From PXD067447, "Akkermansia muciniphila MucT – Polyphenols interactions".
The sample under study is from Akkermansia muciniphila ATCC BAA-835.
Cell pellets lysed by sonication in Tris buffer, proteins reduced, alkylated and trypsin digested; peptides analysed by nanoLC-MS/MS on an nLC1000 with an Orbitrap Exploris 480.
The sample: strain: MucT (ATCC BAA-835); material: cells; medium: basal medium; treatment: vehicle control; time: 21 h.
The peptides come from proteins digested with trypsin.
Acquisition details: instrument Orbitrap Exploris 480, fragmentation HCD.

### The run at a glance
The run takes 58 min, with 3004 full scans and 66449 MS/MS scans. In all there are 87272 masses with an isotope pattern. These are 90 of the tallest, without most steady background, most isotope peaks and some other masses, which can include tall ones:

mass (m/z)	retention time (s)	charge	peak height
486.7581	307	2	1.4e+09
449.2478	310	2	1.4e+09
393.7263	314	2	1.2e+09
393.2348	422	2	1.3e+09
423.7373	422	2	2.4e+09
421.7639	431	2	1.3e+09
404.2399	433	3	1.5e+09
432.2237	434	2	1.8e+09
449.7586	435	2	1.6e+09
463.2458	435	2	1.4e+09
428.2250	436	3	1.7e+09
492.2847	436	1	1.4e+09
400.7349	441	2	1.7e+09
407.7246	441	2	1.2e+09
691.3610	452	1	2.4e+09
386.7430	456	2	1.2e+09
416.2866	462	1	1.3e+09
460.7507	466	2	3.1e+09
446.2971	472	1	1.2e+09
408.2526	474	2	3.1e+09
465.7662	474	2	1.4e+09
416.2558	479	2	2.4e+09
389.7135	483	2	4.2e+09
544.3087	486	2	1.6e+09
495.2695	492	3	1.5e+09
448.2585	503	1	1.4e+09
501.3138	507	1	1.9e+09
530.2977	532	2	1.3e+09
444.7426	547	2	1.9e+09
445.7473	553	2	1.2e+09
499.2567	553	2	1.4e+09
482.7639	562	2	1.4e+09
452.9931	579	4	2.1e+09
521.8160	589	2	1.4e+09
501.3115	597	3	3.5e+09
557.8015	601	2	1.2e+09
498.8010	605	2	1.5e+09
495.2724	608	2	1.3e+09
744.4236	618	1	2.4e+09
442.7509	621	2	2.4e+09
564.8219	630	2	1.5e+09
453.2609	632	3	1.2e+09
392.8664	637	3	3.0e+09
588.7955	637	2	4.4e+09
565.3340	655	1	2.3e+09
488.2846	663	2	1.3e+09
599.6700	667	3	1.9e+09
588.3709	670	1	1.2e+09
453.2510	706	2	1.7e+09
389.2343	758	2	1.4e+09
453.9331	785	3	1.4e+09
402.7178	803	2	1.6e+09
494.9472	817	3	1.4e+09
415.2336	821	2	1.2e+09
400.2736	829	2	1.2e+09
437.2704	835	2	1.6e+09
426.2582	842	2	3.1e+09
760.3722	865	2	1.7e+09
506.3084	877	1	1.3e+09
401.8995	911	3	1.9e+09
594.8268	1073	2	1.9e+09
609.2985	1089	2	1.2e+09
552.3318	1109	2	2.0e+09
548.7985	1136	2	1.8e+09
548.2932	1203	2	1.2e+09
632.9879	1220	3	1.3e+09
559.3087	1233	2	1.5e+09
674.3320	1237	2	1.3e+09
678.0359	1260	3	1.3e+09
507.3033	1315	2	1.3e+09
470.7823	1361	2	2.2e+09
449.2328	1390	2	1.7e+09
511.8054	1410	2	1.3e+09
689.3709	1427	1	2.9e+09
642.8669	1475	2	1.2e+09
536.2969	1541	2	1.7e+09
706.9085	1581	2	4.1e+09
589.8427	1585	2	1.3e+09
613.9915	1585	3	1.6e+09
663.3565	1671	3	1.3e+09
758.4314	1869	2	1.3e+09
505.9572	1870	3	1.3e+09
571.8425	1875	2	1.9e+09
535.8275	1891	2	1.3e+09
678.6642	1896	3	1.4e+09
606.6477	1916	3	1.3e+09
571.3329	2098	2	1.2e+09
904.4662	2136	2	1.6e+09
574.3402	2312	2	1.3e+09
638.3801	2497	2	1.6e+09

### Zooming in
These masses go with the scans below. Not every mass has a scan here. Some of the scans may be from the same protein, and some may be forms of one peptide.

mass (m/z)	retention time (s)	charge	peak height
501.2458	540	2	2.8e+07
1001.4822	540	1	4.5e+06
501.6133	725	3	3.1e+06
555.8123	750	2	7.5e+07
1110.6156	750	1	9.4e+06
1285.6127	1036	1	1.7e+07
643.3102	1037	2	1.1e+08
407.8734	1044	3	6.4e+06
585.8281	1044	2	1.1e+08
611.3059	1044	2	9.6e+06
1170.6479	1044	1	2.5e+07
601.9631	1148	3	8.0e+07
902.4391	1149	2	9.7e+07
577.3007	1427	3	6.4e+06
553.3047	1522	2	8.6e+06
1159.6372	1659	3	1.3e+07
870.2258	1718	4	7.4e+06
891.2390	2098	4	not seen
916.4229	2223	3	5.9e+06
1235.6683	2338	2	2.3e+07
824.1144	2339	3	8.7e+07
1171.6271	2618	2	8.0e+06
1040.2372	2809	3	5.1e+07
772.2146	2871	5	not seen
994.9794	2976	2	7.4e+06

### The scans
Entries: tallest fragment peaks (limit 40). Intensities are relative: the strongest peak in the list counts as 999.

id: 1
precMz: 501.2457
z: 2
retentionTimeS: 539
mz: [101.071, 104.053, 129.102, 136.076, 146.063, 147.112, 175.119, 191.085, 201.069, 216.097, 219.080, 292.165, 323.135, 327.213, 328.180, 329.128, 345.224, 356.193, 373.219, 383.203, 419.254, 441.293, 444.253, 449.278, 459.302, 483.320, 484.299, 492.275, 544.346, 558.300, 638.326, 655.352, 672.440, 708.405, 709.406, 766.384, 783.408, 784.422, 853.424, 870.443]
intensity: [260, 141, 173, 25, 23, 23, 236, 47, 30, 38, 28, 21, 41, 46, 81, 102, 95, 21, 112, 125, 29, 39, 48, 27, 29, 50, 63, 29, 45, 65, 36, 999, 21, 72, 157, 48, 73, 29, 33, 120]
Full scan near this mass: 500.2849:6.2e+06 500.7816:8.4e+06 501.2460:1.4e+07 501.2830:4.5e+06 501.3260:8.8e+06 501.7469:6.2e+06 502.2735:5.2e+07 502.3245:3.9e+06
Proposed sequence: MSQPNAPTR
Confidence: high, 99%
Other candidates: -
Ion assignments: {"imm(Q)": 101.071, "imm(M)": 104.053, "y1": 175.119, "a2": 191.085, "b2-H2O": 201.069, "int(SQ)": 216.097, "b2": 219.080, "y6^2+": 328.180, "b3-H2O": 329.128, "y3-NH3": 356.193, "y3": 373.219, "y7-H2O^2+": 383.203, "y4": 444.253, "y5": 558.300, "y6-NH3": 638.326, "y6": 655.352, "y7-NH3": 766.384, "y7": 783.408, "y8-NH3": 853.424, "y8": 870.443}

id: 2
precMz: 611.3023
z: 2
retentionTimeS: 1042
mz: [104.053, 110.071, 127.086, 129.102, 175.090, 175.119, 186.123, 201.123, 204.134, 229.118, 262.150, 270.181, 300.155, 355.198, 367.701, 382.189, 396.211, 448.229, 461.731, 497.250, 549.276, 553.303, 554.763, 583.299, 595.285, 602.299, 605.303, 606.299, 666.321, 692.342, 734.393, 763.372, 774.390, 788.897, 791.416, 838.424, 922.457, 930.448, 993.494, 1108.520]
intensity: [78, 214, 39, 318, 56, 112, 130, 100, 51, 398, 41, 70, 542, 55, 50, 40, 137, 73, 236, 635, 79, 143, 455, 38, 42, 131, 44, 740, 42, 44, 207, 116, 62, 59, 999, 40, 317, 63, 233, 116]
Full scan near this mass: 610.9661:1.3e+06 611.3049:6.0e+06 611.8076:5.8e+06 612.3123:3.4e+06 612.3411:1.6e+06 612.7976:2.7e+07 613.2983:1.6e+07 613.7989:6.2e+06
Proposed sequence: LDAMGKGTWSR
Confidence: fairly high, 90%
Other candidates: -
Ion assignments: {"imm(M)": 104.053, "y1": 175.119, "int(GK)": 186.123, "a2": 201.123, "b2": 229.118, "y2": 262.150, "b3": 300.155, "y6^2+": 367.701, "y7^2+": 396.211, "y3": 448.229, "y8^2+": 461.731, "y9^2+": 497.250, "y4": 549.276, "y10^2+": 554.763, "prec-H2O^2+": 602.299, "y5": 606.299, "y6": 734.393, "y7": 791.416, "y8": 922.457, "y9": 993.494, "y10": 1108.520}
Looks chimeric with: TQIRDVCNHPAFEGSR, charge 3, m/z 610.63; its peaks: y5 595.285, y6 666.321, y7 763.372, b8 930.448

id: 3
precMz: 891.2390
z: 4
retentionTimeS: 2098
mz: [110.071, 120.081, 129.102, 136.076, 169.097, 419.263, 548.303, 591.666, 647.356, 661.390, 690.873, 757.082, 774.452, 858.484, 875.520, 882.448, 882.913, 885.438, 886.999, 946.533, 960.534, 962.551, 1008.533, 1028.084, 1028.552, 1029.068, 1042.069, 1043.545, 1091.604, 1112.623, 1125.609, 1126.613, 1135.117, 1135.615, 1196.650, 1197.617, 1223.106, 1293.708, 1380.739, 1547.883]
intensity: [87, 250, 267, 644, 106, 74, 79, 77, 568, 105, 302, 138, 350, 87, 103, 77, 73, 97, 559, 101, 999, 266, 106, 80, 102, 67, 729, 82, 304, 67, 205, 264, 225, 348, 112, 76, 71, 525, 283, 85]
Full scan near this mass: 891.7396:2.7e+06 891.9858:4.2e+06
Proposed sequence: TGKWHLVNRLQTLPAGFYVSPAYSTLLEGSKK
Confidence: fairly high, 90%
Other candidates: -
Ion assignments: {"imm(H)": 110.071, "imm(F)": 120.081, "y1-H2O": 129.102, "imm(Y)": 136.076, "int(PA)": 169.097, "y4": 419.263, "y5": 548.303, "b16^3+": 591.666, "y12^2+": 647.356, "y6": 661.390, "y13^2+": 690.873, "b20^3+": 757.082, "b13^2+": 774.452, "b15^2+": 858.484, "y8": 875.520, "b16^2+": 886.999, "b17^2+": 960.534, "y9": 962.551, "b18^2+": 1042.069, "b19^2+": 1091.604, "y10": 1125.609, "b20-NH3^2+": 1126.613, "b20^2+": 1135.117, "b20^2+ iso1": 1135.615, "y11": 1196.650, "y12": 1293.708, "y13": 1380.739, "b13": 1547.883}

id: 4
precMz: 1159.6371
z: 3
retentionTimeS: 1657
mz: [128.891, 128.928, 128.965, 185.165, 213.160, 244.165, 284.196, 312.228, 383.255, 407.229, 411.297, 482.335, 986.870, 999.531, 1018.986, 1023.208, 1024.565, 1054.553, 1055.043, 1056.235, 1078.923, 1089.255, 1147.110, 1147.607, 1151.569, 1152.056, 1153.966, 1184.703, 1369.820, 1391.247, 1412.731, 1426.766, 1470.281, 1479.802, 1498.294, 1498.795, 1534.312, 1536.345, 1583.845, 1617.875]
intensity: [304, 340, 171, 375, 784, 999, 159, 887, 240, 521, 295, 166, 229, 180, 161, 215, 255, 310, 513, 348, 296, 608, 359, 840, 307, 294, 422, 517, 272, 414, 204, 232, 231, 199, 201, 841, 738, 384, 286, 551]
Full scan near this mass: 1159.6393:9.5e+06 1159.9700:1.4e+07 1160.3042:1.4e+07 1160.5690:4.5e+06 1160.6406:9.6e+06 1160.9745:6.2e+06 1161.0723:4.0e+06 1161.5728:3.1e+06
Proposed sequence: LVVVAGSAGNGKEERPTPMVDGKPGLAGGIVIYPK
Confidence: low, 60%
Other candidates: something unlisted, low, 40%
Ion assignments: {"a2": 185.165, "b2": 213.160, "y2": 244.165, "b3": 312.228, "y3": 407.229, "b4": 411.297, "b5": 482.335, "b21^2+": 1054.553, "b23^2+": 1147.110, "b23^2+ iso1": 1147.607, "prec-NH3^3+": 1153.966, "y12": 1184.703, "y14": 1369.820, "b31-H2O^2+": 1470.281, "y30^2+": 1498.294}

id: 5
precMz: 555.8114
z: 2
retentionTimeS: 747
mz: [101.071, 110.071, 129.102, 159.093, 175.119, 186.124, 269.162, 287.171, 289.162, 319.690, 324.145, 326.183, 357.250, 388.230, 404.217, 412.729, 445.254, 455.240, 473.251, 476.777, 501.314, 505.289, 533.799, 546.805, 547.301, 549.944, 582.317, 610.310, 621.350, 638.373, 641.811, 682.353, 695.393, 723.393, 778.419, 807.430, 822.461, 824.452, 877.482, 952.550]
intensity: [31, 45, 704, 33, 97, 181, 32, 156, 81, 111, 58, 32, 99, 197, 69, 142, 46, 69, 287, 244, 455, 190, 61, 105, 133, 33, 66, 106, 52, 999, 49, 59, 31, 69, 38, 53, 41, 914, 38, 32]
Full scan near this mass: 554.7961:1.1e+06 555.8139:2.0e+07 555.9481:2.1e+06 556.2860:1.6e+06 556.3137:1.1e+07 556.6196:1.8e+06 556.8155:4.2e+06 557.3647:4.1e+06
Proposed sequence: TGKWHLVNR
Confidence: high, 99%
Other candidates: -
Ion assignments: {"imm(H)": 110.071, "imm(W)": 159.093, "y1": 175.119, "int(GK)": 186.124, "b3-H2O": 269.162, "b3": 287.171, "y2": 289.162, "y5^2+": 319.690, "int(WH)": 324.145, "y3": 388.230, "y6-NH3^2+": 404.217, "y6^2+": 412.729, "a4": 445.254, "b4-H2O": 455.240, "b4": 473.251, "y7^2+": 476.777, "y4": 501.314, "y8^2+": 505.289, "prec-H2O^2+": 546.805, "prec-NH3^2+": 547.301, "a5": 582.317, "b5": 610.310, "y5-NH3": 621.350, "y5": 638.373, "b6": 723.393, "y6-NH3": 807.430, "b7": 822.461, "y6": 824.452, "y7": 952.550}

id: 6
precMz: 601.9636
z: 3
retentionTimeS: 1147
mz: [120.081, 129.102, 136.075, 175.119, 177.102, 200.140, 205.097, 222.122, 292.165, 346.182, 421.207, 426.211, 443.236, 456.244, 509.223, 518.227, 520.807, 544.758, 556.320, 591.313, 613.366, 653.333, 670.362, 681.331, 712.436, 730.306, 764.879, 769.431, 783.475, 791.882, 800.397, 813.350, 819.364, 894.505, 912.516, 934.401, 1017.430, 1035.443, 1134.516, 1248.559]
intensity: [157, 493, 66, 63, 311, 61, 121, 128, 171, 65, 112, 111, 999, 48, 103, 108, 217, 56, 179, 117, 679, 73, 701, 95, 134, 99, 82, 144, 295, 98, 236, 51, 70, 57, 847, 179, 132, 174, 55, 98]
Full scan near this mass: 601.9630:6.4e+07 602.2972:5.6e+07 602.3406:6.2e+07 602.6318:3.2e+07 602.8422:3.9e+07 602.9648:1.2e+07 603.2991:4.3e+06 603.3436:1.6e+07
Proposed sequence: GFASRDGQDTVNLPGNR
Confidence: high, 99%
Other candidates: -
Ion assignments: {"imm(F)": 120.081, "y1": 175.119, "a2": 177.102, "b2": 205.097, "y4^2+": 222.122, "y3": 346.182, "y4-NH3": 426.211, "y4": 443.236, "b10-H2O^2+": 509.223, "b10^2+": 518.227, "y5": 556.320, "y6-NH3": 653.333, "y6": 670.362, "b13^2+": 681.331, "y14^2+": 764.879, "y7": 769.431, "y15-NH3^2+": 791.882, "y15^2+": 800.397, "b9": 934.401, "b10-H2O": 1017.430, "b10": 1035.443, "b11": 1134.516, "b12": 1248.559}
Looks chimeric with: YKEAVPVLER, charge 2, m/z 602.34; its peaks: b2 292.165, b3 421.207, b5 591.313, y5 613.366, y6 712.436, y7 783.475, y8 912.516

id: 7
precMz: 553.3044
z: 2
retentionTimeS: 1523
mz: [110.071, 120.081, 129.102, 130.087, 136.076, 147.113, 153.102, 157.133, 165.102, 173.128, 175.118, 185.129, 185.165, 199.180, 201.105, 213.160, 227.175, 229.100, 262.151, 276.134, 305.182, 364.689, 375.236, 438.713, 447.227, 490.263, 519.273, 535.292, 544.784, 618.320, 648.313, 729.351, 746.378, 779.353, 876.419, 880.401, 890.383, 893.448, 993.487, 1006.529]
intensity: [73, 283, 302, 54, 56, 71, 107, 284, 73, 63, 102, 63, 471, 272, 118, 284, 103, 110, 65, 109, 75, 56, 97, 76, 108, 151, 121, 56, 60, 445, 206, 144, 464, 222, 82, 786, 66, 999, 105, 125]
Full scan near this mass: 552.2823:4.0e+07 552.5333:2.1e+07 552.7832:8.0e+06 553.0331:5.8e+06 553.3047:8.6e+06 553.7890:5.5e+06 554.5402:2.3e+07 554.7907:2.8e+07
Proposed sequence: VLFQQDLSR
Confidence: medium, 75%
Other candidates: VLFQQDISR, very low, 25%
Ion assignments for the first candidate: {"imm(F)": 120.081, "y1": 175.118, "a2": 185.165, "b2": 213.160, "y2": 262.151, "int(FQ)": 276.134, "y6-H2O^2+": 364.689, "y3": 375.236, "y7-NH3^2+": 438.713, "y7^2+": 447.227, "y4": 490.263, "prec-NH3^2+": 544.784, "y5": 618.320, "y6-NH3": 729.351, "y6": 746.378, "y7-NH3": 876.419, "y7": 893.448, "y8": 1006.529}

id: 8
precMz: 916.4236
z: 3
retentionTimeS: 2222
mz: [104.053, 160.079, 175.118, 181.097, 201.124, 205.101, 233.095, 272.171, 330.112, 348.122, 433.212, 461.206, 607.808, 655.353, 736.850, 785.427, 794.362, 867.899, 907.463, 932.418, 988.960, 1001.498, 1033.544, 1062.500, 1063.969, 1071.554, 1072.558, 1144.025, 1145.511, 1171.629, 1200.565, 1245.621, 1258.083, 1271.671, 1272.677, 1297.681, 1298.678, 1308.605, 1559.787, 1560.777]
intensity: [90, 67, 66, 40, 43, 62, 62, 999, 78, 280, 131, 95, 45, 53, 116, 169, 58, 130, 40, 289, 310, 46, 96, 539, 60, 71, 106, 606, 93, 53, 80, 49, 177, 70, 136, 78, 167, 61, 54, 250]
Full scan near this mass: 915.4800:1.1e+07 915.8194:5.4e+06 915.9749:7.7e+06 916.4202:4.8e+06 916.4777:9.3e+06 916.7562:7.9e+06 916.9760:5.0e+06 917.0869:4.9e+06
Proposed sequence: MTDIYFIEFDEEGRMSQPNAPTR
Confidence: high, 99%
Other candidates: -
Ion assignments: {"imm(M)": 104.053, "y1": 175.118, "a2": 205.101, "b2": 233.095, "b3-H2O": 330.112, "b3": 348.122, "a4": 433.212, "b4": 461.206, "y11^2+": 607.808, "y6": 655.353, "y13^2+": 736.850, "y14^2+": 794.362, "y15^2+": 867.899, "y16^2+": 932.418, "y17^2+": 988.960, "y18^2+": 1062.500, "y19^2+": 1144.025, "y20^2+": 1200.565, "y21^2+": 1258.083, "y22^2+": 1308.605}

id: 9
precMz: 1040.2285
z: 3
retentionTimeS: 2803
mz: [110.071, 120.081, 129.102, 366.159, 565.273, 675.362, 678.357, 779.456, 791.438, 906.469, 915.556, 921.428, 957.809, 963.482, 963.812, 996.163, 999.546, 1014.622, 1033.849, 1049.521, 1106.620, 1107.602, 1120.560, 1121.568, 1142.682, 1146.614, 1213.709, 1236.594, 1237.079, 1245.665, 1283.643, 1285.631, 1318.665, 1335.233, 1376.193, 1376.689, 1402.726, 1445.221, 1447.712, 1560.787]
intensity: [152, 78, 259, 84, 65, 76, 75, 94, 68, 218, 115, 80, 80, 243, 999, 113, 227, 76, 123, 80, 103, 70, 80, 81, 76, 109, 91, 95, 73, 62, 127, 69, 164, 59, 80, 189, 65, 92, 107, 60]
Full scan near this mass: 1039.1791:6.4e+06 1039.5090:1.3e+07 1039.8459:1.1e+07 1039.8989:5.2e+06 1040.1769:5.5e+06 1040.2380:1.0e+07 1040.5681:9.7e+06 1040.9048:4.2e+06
Proposed sequence: unassigned
Part of the spectrum fits: AIQHDLLDPLSLKLLEGDFPEGTEIVVR, charge 3, m/z 1039.90; its peaks: b5 565.273, b6 678.357, b7 791.438, b8 906.469, y9 999.546, y10 1146.614, y12 1318.665, y13 1447.712, y14 1560.787

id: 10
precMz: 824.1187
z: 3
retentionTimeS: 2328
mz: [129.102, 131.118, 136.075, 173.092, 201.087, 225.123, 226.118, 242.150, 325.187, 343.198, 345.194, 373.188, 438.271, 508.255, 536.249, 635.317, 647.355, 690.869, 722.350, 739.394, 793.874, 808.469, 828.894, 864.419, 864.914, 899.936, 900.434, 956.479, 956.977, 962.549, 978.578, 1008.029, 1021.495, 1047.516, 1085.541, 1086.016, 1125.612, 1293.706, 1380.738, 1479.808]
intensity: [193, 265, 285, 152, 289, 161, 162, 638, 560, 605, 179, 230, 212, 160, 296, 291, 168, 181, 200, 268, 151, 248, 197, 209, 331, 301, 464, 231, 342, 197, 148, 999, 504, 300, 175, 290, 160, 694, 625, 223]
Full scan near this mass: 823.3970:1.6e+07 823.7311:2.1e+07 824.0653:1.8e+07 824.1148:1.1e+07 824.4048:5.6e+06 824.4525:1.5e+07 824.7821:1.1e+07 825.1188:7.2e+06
Relative to scan 3, this peptide measures about 1091.59 Da lighter. Shared peaks include scan 3's y9, y10, y12, y12^2+, y13 and y13^2+.
Proposed sequence: LQTLPAGFYVSPAYSTLLEGSKK
Confidence: fairly high, 90%
Other candidates: -
Ion assignments: {"y1-H2O": 129.102, "imm(Y)": 136.075, "b2-NH3": 225.123, "int(PAG)": 226.118, "b2": 242.150, "b3-H2O": 325.187, "b3": 343.198, "int(PAGF)": 373.188, "int(PAGFY)": 536.249, "int(PAGFYV)": 635.317, "y12^2+": 647.355, "y13^2+": 690.869, "y9": 962.549, "y19^2+": 1008.029, "y10": 1125.612, "y12": 1293.706, "y13": 1380.738, "y14": 1479.808}

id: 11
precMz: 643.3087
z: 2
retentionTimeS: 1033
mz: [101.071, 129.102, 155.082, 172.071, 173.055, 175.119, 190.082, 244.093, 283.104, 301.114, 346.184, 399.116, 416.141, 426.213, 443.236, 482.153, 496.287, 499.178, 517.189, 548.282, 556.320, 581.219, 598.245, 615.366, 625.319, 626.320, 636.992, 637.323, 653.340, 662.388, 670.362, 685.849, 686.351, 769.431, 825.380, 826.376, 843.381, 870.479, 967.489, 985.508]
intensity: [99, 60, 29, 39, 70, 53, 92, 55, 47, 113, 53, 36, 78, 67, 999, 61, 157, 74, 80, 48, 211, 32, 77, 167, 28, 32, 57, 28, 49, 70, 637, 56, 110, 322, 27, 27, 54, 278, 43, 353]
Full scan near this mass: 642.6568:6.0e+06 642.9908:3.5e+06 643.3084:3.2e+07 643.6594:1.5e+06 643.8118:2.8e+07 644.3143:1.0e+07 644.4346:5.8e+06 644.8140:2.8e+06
Against scan 6, this peptide measures about 518.27 Da lighter. The peaks in common include scan 6's y1, y3, y4, y5, y6 and y7. Shifted by that mass: scan 6's b9 to 416.141 (b4 here), b10 to 517.189 (b5 here).
Proposed sequence: DGQDTVNLPGNR
Confidence: high, 99%
Other candidates: -
Ion assignments: {"imm(Q)": 101.071, "int(PG)": 155.082, "int(GN)": 172.071, "b2": 173.055, "y1": 175.119, "int(QD)": 244.093, "b3-H2O": 283.104, "b3": 301.114, "y3": 346.184, "b4-NH3": 399.116, "b4": 416.141, "y4-NH3": 426.213, "y4": 443.236, "b5-H2O": 499.178, "b5": 517.189, "y10-H2O^2+": 548.282, "y5": 556.320, "b6-H2O": 598.245, "y6-NH3": 653.340, "y6": 670.362, "y7": 769.431, "b8-H2O": 825.380, "b8": 843.381, "y8": 870.479, "y9-H2O": 967.489, "y9": 985.508}

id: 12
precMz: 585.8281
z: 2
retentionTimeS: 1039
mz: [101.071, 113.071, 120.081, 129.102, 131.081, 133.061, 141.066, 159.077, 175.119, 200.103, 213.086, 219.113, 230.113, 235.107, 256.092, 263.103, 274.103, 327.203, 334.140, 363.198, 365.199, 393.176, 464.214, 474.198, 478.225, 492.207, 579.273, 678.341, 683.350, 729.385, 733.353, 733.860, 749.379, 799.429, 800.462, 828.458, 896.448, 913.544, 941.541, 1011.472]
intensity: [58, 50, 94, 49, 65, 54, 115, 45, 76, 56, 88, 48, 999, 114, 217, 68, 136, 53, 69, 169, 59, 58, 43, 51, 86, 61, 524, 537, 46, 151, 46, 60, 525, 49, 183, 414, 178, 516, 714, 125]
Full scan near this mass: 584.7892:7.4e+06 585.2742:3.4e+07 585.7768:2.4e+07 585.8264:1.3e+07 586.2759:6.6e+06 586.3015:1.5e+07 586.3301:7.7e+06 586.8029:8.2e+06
Proposed sequence: LRTTEQVIPN
Confidence: fairly high, 90%
Other candidates: -
Ion assignments: {"imm(Q)": 101.071, "y1": 133.061, "y2-NH3": 213.086, "y2": 230.113, "b6^2+": 365.199, "b6": 729.385, "a7": 800.462, "b7": 828.458, "a8": 913.544, "b8": 941.541}
Looks chimeric with: GTDFAVTDTSR, charge 2, m/z 585.28; its peaks: b2 159.077, y1 175.119, b3 274.103, y3 363.198, y4 478.225, b5 492.207, y5 579.273, y6 678.341, y7 749.379, y8 896.448, y9 1011.472

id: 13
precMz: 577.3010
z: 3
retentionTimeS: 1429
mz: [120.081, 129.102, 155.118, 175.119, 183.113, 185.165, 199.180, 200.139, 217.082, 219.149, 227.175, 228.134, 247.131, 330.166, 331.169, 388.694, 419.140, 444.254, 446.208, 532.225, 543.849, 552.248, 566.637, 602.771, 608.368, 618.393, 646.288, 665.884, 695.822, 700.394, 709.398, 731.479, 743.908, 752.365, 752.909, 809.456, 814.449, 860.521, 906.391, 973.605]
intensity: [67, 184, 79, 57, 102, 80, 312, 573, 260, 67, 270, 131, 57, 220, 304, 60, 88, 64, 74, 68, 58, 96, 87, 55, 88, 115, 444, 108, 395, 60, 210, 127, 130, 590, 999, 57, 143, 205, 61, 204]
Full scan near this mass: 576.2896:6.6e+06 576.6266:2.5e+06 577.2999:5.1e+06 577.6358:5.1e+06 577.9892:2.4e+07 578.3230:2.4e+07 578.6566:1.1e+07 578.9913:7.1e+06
Proposed sequence: LIIVSTPDDEARNMR
Confidence: high, 99%
Other candidates: -
Ion assignments: {"y1": 175.119, "a2": 199.180, "b2": 227.175, "y6^2+": 388.694, "y7^2+": 446.208, "y9^2+": 552.248, "y10^2+": 602.771, "y11^2+": 646.288, "y12^2+": 695.822, "y13^2+": 752.365}
Looks chimeric with: NLSSDELLELSKKQK, charge 3, m/z 577.99; its peaks: b2 228.134, y5 618.393, y6 731.479, y7 860.521, y8 973.605

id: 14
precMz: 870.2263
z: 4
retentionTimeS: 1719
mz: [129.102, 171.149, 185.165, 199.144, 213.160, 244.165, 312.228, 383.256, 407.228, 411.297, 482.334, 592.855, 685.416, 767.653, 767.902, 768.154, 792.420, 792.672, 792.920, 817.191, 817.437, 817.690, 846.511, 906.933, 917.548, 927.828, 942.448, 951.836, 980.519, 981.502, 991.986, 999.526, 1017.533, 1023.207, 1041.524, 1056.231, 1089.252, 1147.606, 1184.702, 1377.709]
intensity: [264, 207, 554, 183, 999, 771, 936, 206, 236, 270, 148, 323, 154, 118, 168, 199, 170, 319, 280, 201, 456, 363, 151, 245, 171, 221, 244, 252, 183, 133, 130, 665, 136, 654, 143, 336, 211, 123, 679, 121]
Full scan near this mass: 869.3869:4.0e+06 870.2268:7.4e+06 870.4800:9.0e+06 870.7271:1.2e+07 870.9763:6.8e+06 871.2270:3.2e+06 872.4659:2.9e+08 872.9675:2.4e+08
Proposed sequence: LVVVAGSAGN[Deamidated]GKEERPTPMVDGKPGLAGGIVIYPK
Confidence: very low, 35%
Other candidates: something unlisted, medium, 65%
Ion assignments: {"y1-H2O": 129.102, "int(VV-CO)": 171.149, "a2": 185.165, "int(VV)": 199.144, "b2": 213.160, "y2": 244.165, "b3": 312.228, "y3": 407.228, "b4": 411.297, "b5": 482.334, "y12^2+": 592.855, "y14^2+": 685.416, "y32^4+": 792.420, "y32^4+ iso1": 792.672, "y32^4+ iso2": 792.920, "y33^4+": 817.191, "y33^4+ iso1": 817.437, "y33^4+ iso2": 817.690, "y8": 846.511, "y9": 917.548, "y27^3+": 927.828, "y29^3+": 980.519, "y30^3+": 999.526, "y31^3+": 1023.207, "y32^3+": 1056.231, "y33^3+": 1089.252, "b23^2+": 1147.606, "y12": 1184.702}

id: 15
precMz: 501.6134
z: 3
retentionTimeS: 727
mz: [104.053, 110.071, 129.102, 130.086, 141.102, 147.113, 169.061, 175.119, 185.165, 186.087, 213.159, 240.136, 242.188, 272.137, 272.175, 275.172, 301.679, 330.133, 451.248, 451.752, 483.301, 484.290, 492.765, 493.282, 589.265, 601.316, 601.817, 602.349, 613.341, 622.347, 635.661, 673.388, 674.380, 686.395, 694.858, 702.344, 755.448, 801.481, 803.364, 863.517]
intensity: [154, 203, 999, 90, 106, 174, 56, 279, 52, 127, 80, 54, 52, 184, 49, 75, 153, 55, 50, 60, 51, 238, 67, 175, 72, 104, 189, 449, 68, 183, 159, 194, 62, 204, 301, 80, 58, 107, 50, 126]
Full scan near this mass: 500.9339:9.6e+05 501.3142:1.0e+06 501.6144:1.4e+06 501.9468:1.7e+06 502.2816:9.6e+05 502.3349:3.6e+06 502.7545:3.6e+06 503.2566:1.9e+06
Proposed sequence: MKEEAIKAPGSTIK
Confidence: high, 99%
Other candidates: -
Ion assignments: {"imm(M)": 104.053, "y1-H2O": 129.102, "y1-NH3": 130.086, "y1": 147.113, "y2-H2O": 242.188, "y6^2+": 301.679, "b8^2+": 451.248, "b5": 589.265, "y6": 602.349, "y12-H2O^2+": 613.341, "y12^2+": 622.347, "y7": 673.388, "y13^2+": 686.395, "b6": 702.344, "y8": 801.481}

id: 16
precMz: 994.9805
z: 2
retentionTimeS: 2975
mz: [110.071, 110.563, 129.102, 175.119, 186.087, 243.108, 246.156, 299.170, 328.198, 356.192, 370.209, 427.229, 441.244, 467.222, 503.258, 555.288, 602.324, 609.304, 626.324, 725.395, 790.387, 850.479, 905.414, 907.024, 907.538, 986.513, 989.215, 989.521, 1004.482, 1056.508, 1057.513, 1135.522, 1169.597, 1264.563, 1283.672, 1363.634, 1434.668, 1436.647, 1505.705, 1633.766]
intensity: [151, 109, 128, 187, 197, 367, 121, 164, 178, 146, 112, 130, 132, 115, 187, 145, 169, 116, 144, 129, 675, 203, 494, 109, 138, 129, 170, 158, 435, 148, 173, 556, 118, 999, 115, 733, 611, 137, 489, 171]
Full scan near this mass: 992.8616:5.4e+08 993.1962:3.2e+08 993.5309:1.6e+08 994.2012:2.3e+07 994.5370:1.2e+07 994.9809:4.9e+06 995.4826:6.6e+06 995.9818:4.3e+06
Proposed sequence: GQGLQAAVEMVDGMVQEAR
Confidence: high, 99%
Other candidates: -
Ion assignments: {"y1": 175.119, "b2": 186.087, "b3": 243.108, "y2": 246.156, "int(QGL)": 299.170, "a4": 328.198, "b4": 356.192, "int(GLQA)": 370.209, "int(QGLQ)": 427.229, "b5-NH3": 467.222, "y4": 503.258, "b6": 555.288, "y5": 602.324, "b7-NH3": 609.304, "b7": 626.324, "b8": 725.395, "y7": 790.387, "y8": 905.414, "y9": 1004.482, "y10": 1135.522, "y11": 1264.563, "y12": 1363.634, "y13": 1434.668, "y14": 1505.705, "y15": 1633.766}

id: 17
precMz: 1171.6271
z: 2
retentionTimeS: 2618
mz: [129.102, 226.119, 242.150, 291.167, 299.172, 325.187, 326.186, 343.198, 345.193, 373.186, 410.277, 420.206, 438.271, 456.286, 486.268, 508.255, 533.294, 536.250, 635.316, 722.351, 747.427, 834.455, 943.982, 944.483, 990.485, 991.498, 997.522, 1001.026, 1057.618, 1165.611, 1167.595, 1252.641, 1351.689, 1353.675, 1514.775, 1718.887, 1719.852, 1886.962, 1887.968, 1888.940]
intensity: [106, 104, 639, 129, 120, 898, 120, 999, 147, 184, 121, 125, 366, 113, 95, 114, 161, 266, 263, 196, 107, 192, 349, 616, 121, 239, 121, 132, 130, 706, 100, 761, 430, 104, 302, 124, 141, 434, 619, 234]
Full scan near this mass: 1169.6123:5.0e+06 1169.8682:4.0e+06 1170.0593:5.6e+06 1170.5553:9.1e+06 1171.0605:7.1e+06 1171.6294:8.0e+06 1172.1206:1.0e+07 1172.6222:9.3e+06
Relative to scan 10, the neutral mass is about 128.09 Da lighter. Recurring here: that scan's b2 and b3. Shifted by that mass, divided by the ion's charge: scan 10's y9 to 834.455 (y8 here), y10 to 997.522 (y9 here), y12 to 1165.611 (y11 here), y13 to 1252.641 (y12 here), y19^2+ to 943.982 (y18^2+ here).
Proposed sequence: LQTLPAGFYVSPAYSTLLEGSK
Confidence: fairly high, 90%
Other candidates: -
Ion assignments: {"y1-H2O": 129.102, "int(PAG)": 226.119, "b2": 242.150, "y3": 291.167, "b3-H2O": 325.187, "b3": 343.198, "int(PAGF)": 373.186, "y4": 420.206, "b4-H2O": 438.271, "b4": 456.286, "y5": 533.294, "int(PAGFY)": 536.250, "int(PAGFYV)": 635.316, "y7": 747.427, "y8": 834.455, "y18^2+": 943.982, "y18^2+ iso1": 944.483, "y9": 997.522, "y11": 1165.611, "y12": 1252.641, "y14": 1514.775, "y18": 1886.962, "y18 iso1": 1887.968}

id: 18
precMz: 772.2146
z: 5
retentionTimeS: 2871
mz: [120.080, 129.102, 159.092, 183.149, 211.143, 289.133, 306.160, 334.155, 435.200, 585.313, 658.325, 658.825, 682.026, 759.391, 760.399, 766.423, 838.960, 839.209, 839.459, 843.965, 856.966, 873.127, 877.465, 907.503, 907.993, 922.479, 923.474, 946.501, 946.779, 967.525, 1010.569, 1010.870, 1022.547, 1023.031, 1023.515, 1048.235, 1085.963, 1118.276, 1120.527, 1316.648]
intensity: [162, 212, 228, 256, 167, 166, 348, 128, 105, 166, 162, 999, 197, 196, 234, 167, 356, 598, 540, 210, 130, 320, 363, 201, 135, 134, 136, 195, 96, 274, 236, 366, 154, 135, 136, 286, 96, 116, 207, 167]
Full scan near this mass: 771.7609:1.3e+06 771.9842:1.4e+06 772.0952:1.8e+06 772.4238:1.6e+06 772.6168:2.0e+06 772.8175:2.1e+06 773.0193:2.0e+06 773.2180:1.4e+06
Proposed sequence: not identified

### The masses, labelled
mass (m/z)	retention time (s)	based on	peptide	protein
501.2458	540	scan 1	MSQPNAPTR	Prepilin-type N-terminal cleavage/methylation domain-containing protein (B2ULF7)
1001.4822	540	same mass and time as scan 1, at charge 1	MSQPNAPTR	Prepilin-type N-terminal cleavage/methylation domain-containing protein (B2ULF7)
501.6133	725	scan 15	MKEEAIKAPGSTIK	Amino acid-binding ACT (B2UQH1)
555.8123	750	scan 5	TGKWHLVNR	Prepilin-type N-terminal cleavage/methylation domain-containing protein (B2ULF7)
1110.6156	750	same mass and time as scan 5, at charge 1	TGKWHLVNR	Prepilin-type N-terminal cleavage/methylation domain-containing protein (B2ULF7)
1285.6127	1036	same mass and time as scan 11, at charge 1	DGQDTVNLPGNR	Prepilin-type N-terminal cleavage/methylation domain-containing protein (B2ULF7)
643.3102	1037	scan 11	DGQDTVNLPGNR	Prepilin-type N-terminal cleavage/methylation domain-containing protein (B2ULF7)
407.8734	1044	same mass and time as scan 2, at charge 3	LDAMGKGTWSR	Prepilin-type N-terminal cleavage/methylation domain-containing protein (B2ULF7)
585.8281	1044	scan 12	LRTTEQVIPN	Prepilin-type N-terminal cleavage/methylation domain-containing protein (B2ULF7)
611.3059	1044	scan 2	LDAMGKGTWSR	Prepilin-type N-terminal cleavage/methylation domain-containing protein (B2ULF7)
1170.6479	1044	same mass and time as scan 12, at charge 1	LRTTEQVIPN	Prepilin-type N-terminal cleavage/methylation domain-containing protein (B2ULF7)
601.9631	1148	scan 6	GFASRDGQDTVNLPGNR	Prepilin-type N-terminal cleavage/methylation domain-containing protein (B2ULF7)
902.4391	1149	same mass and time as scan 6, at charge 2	GFASRDGQDTVNLPGNR	Prepilin-type N-terminal cleavage/methylation domain-containing protein (B2ULF7)
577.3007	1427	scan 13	LIIVSTPDDEARNMR	Prepilin-type N-terminal cleavage/methylation domain-containing protein (B2ULF7)
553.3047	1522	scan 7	VLFQQDLSR (I or L uncertain)	Amino acid-binding ACT (B2UQH1)
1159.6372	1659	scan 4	LVVVAGSAGNGKEERPTPMVDGKPGLAGGIVIYPK (uncertain)	Prepilin-type N-terminal cleavage/methylation domain-containing protein (B2ULF7), if the peptide is right
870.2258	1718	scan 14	LVVVAGSAGN[Deamidated]GKEERPTPMVDGKPGLAGGIVIYPK (only a guess)	Prepilin-type N-terminal cleavage/methylation domain-containing protein (B2ULF7), if the peptide is right
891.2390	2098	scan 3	TGKWHLVNRLQTLPAGFYVSPAYSTLLEGSKK	Prepilin-type N-terminal cleavage/methylation domain-containing protein (B2ULF7)
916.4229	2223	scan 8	MTDIYFIEFDEEGRMSQPNAPTR	Prepilin-type N-terminal cleavage/methylation domain-containing protein (B2ULF7)
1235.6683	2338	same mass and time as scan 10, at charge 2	LQTLPAGFYVSPAYSTLLEGSKK	Prepilin-type N-terminal cleavage/methylation domain-containing protein (B2ULF7)
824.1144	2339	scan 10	LQTLPAGFYVSPAYSTLLEGSKK	Prepilin-type N-terminal cleavage/methylation domain-containing protein (B2ULF7)
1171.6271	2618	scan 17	LQTLPAGFYVSPAYSTLLEGSK	Prepilin-type N-terminal cleavage/methylation domain-containing protein (B2ULF7)
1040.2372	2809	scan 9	unassigned	-
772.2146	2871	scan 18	unassigned	-
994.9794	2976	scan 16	GQGLQAAVEMVDGMVQEAR	Prepilin-type N-terminal cleavage/methylation domain-containing protein (B2ULF7)

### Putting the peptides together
- Scans 1, 2, 3, 5, 6, 8, 10, 11, 12, 13, 16 and 17: 12 peptides of Prepilin-type N-terminal cleavage/methylation domain-containing protein (Amuc_1523, B2ULF7). These scans cover residues 63-107, 118-149, 159-198 and 239-248 of its 248 residues. Scans 4 and 14 may belong here too.
- Scans 7 and 15: 2 peptides of Amino acid-binding ACT (Amuc_0873, B2UQH1). These scans cover residues 1-14 and 144-152 of its 152 residues.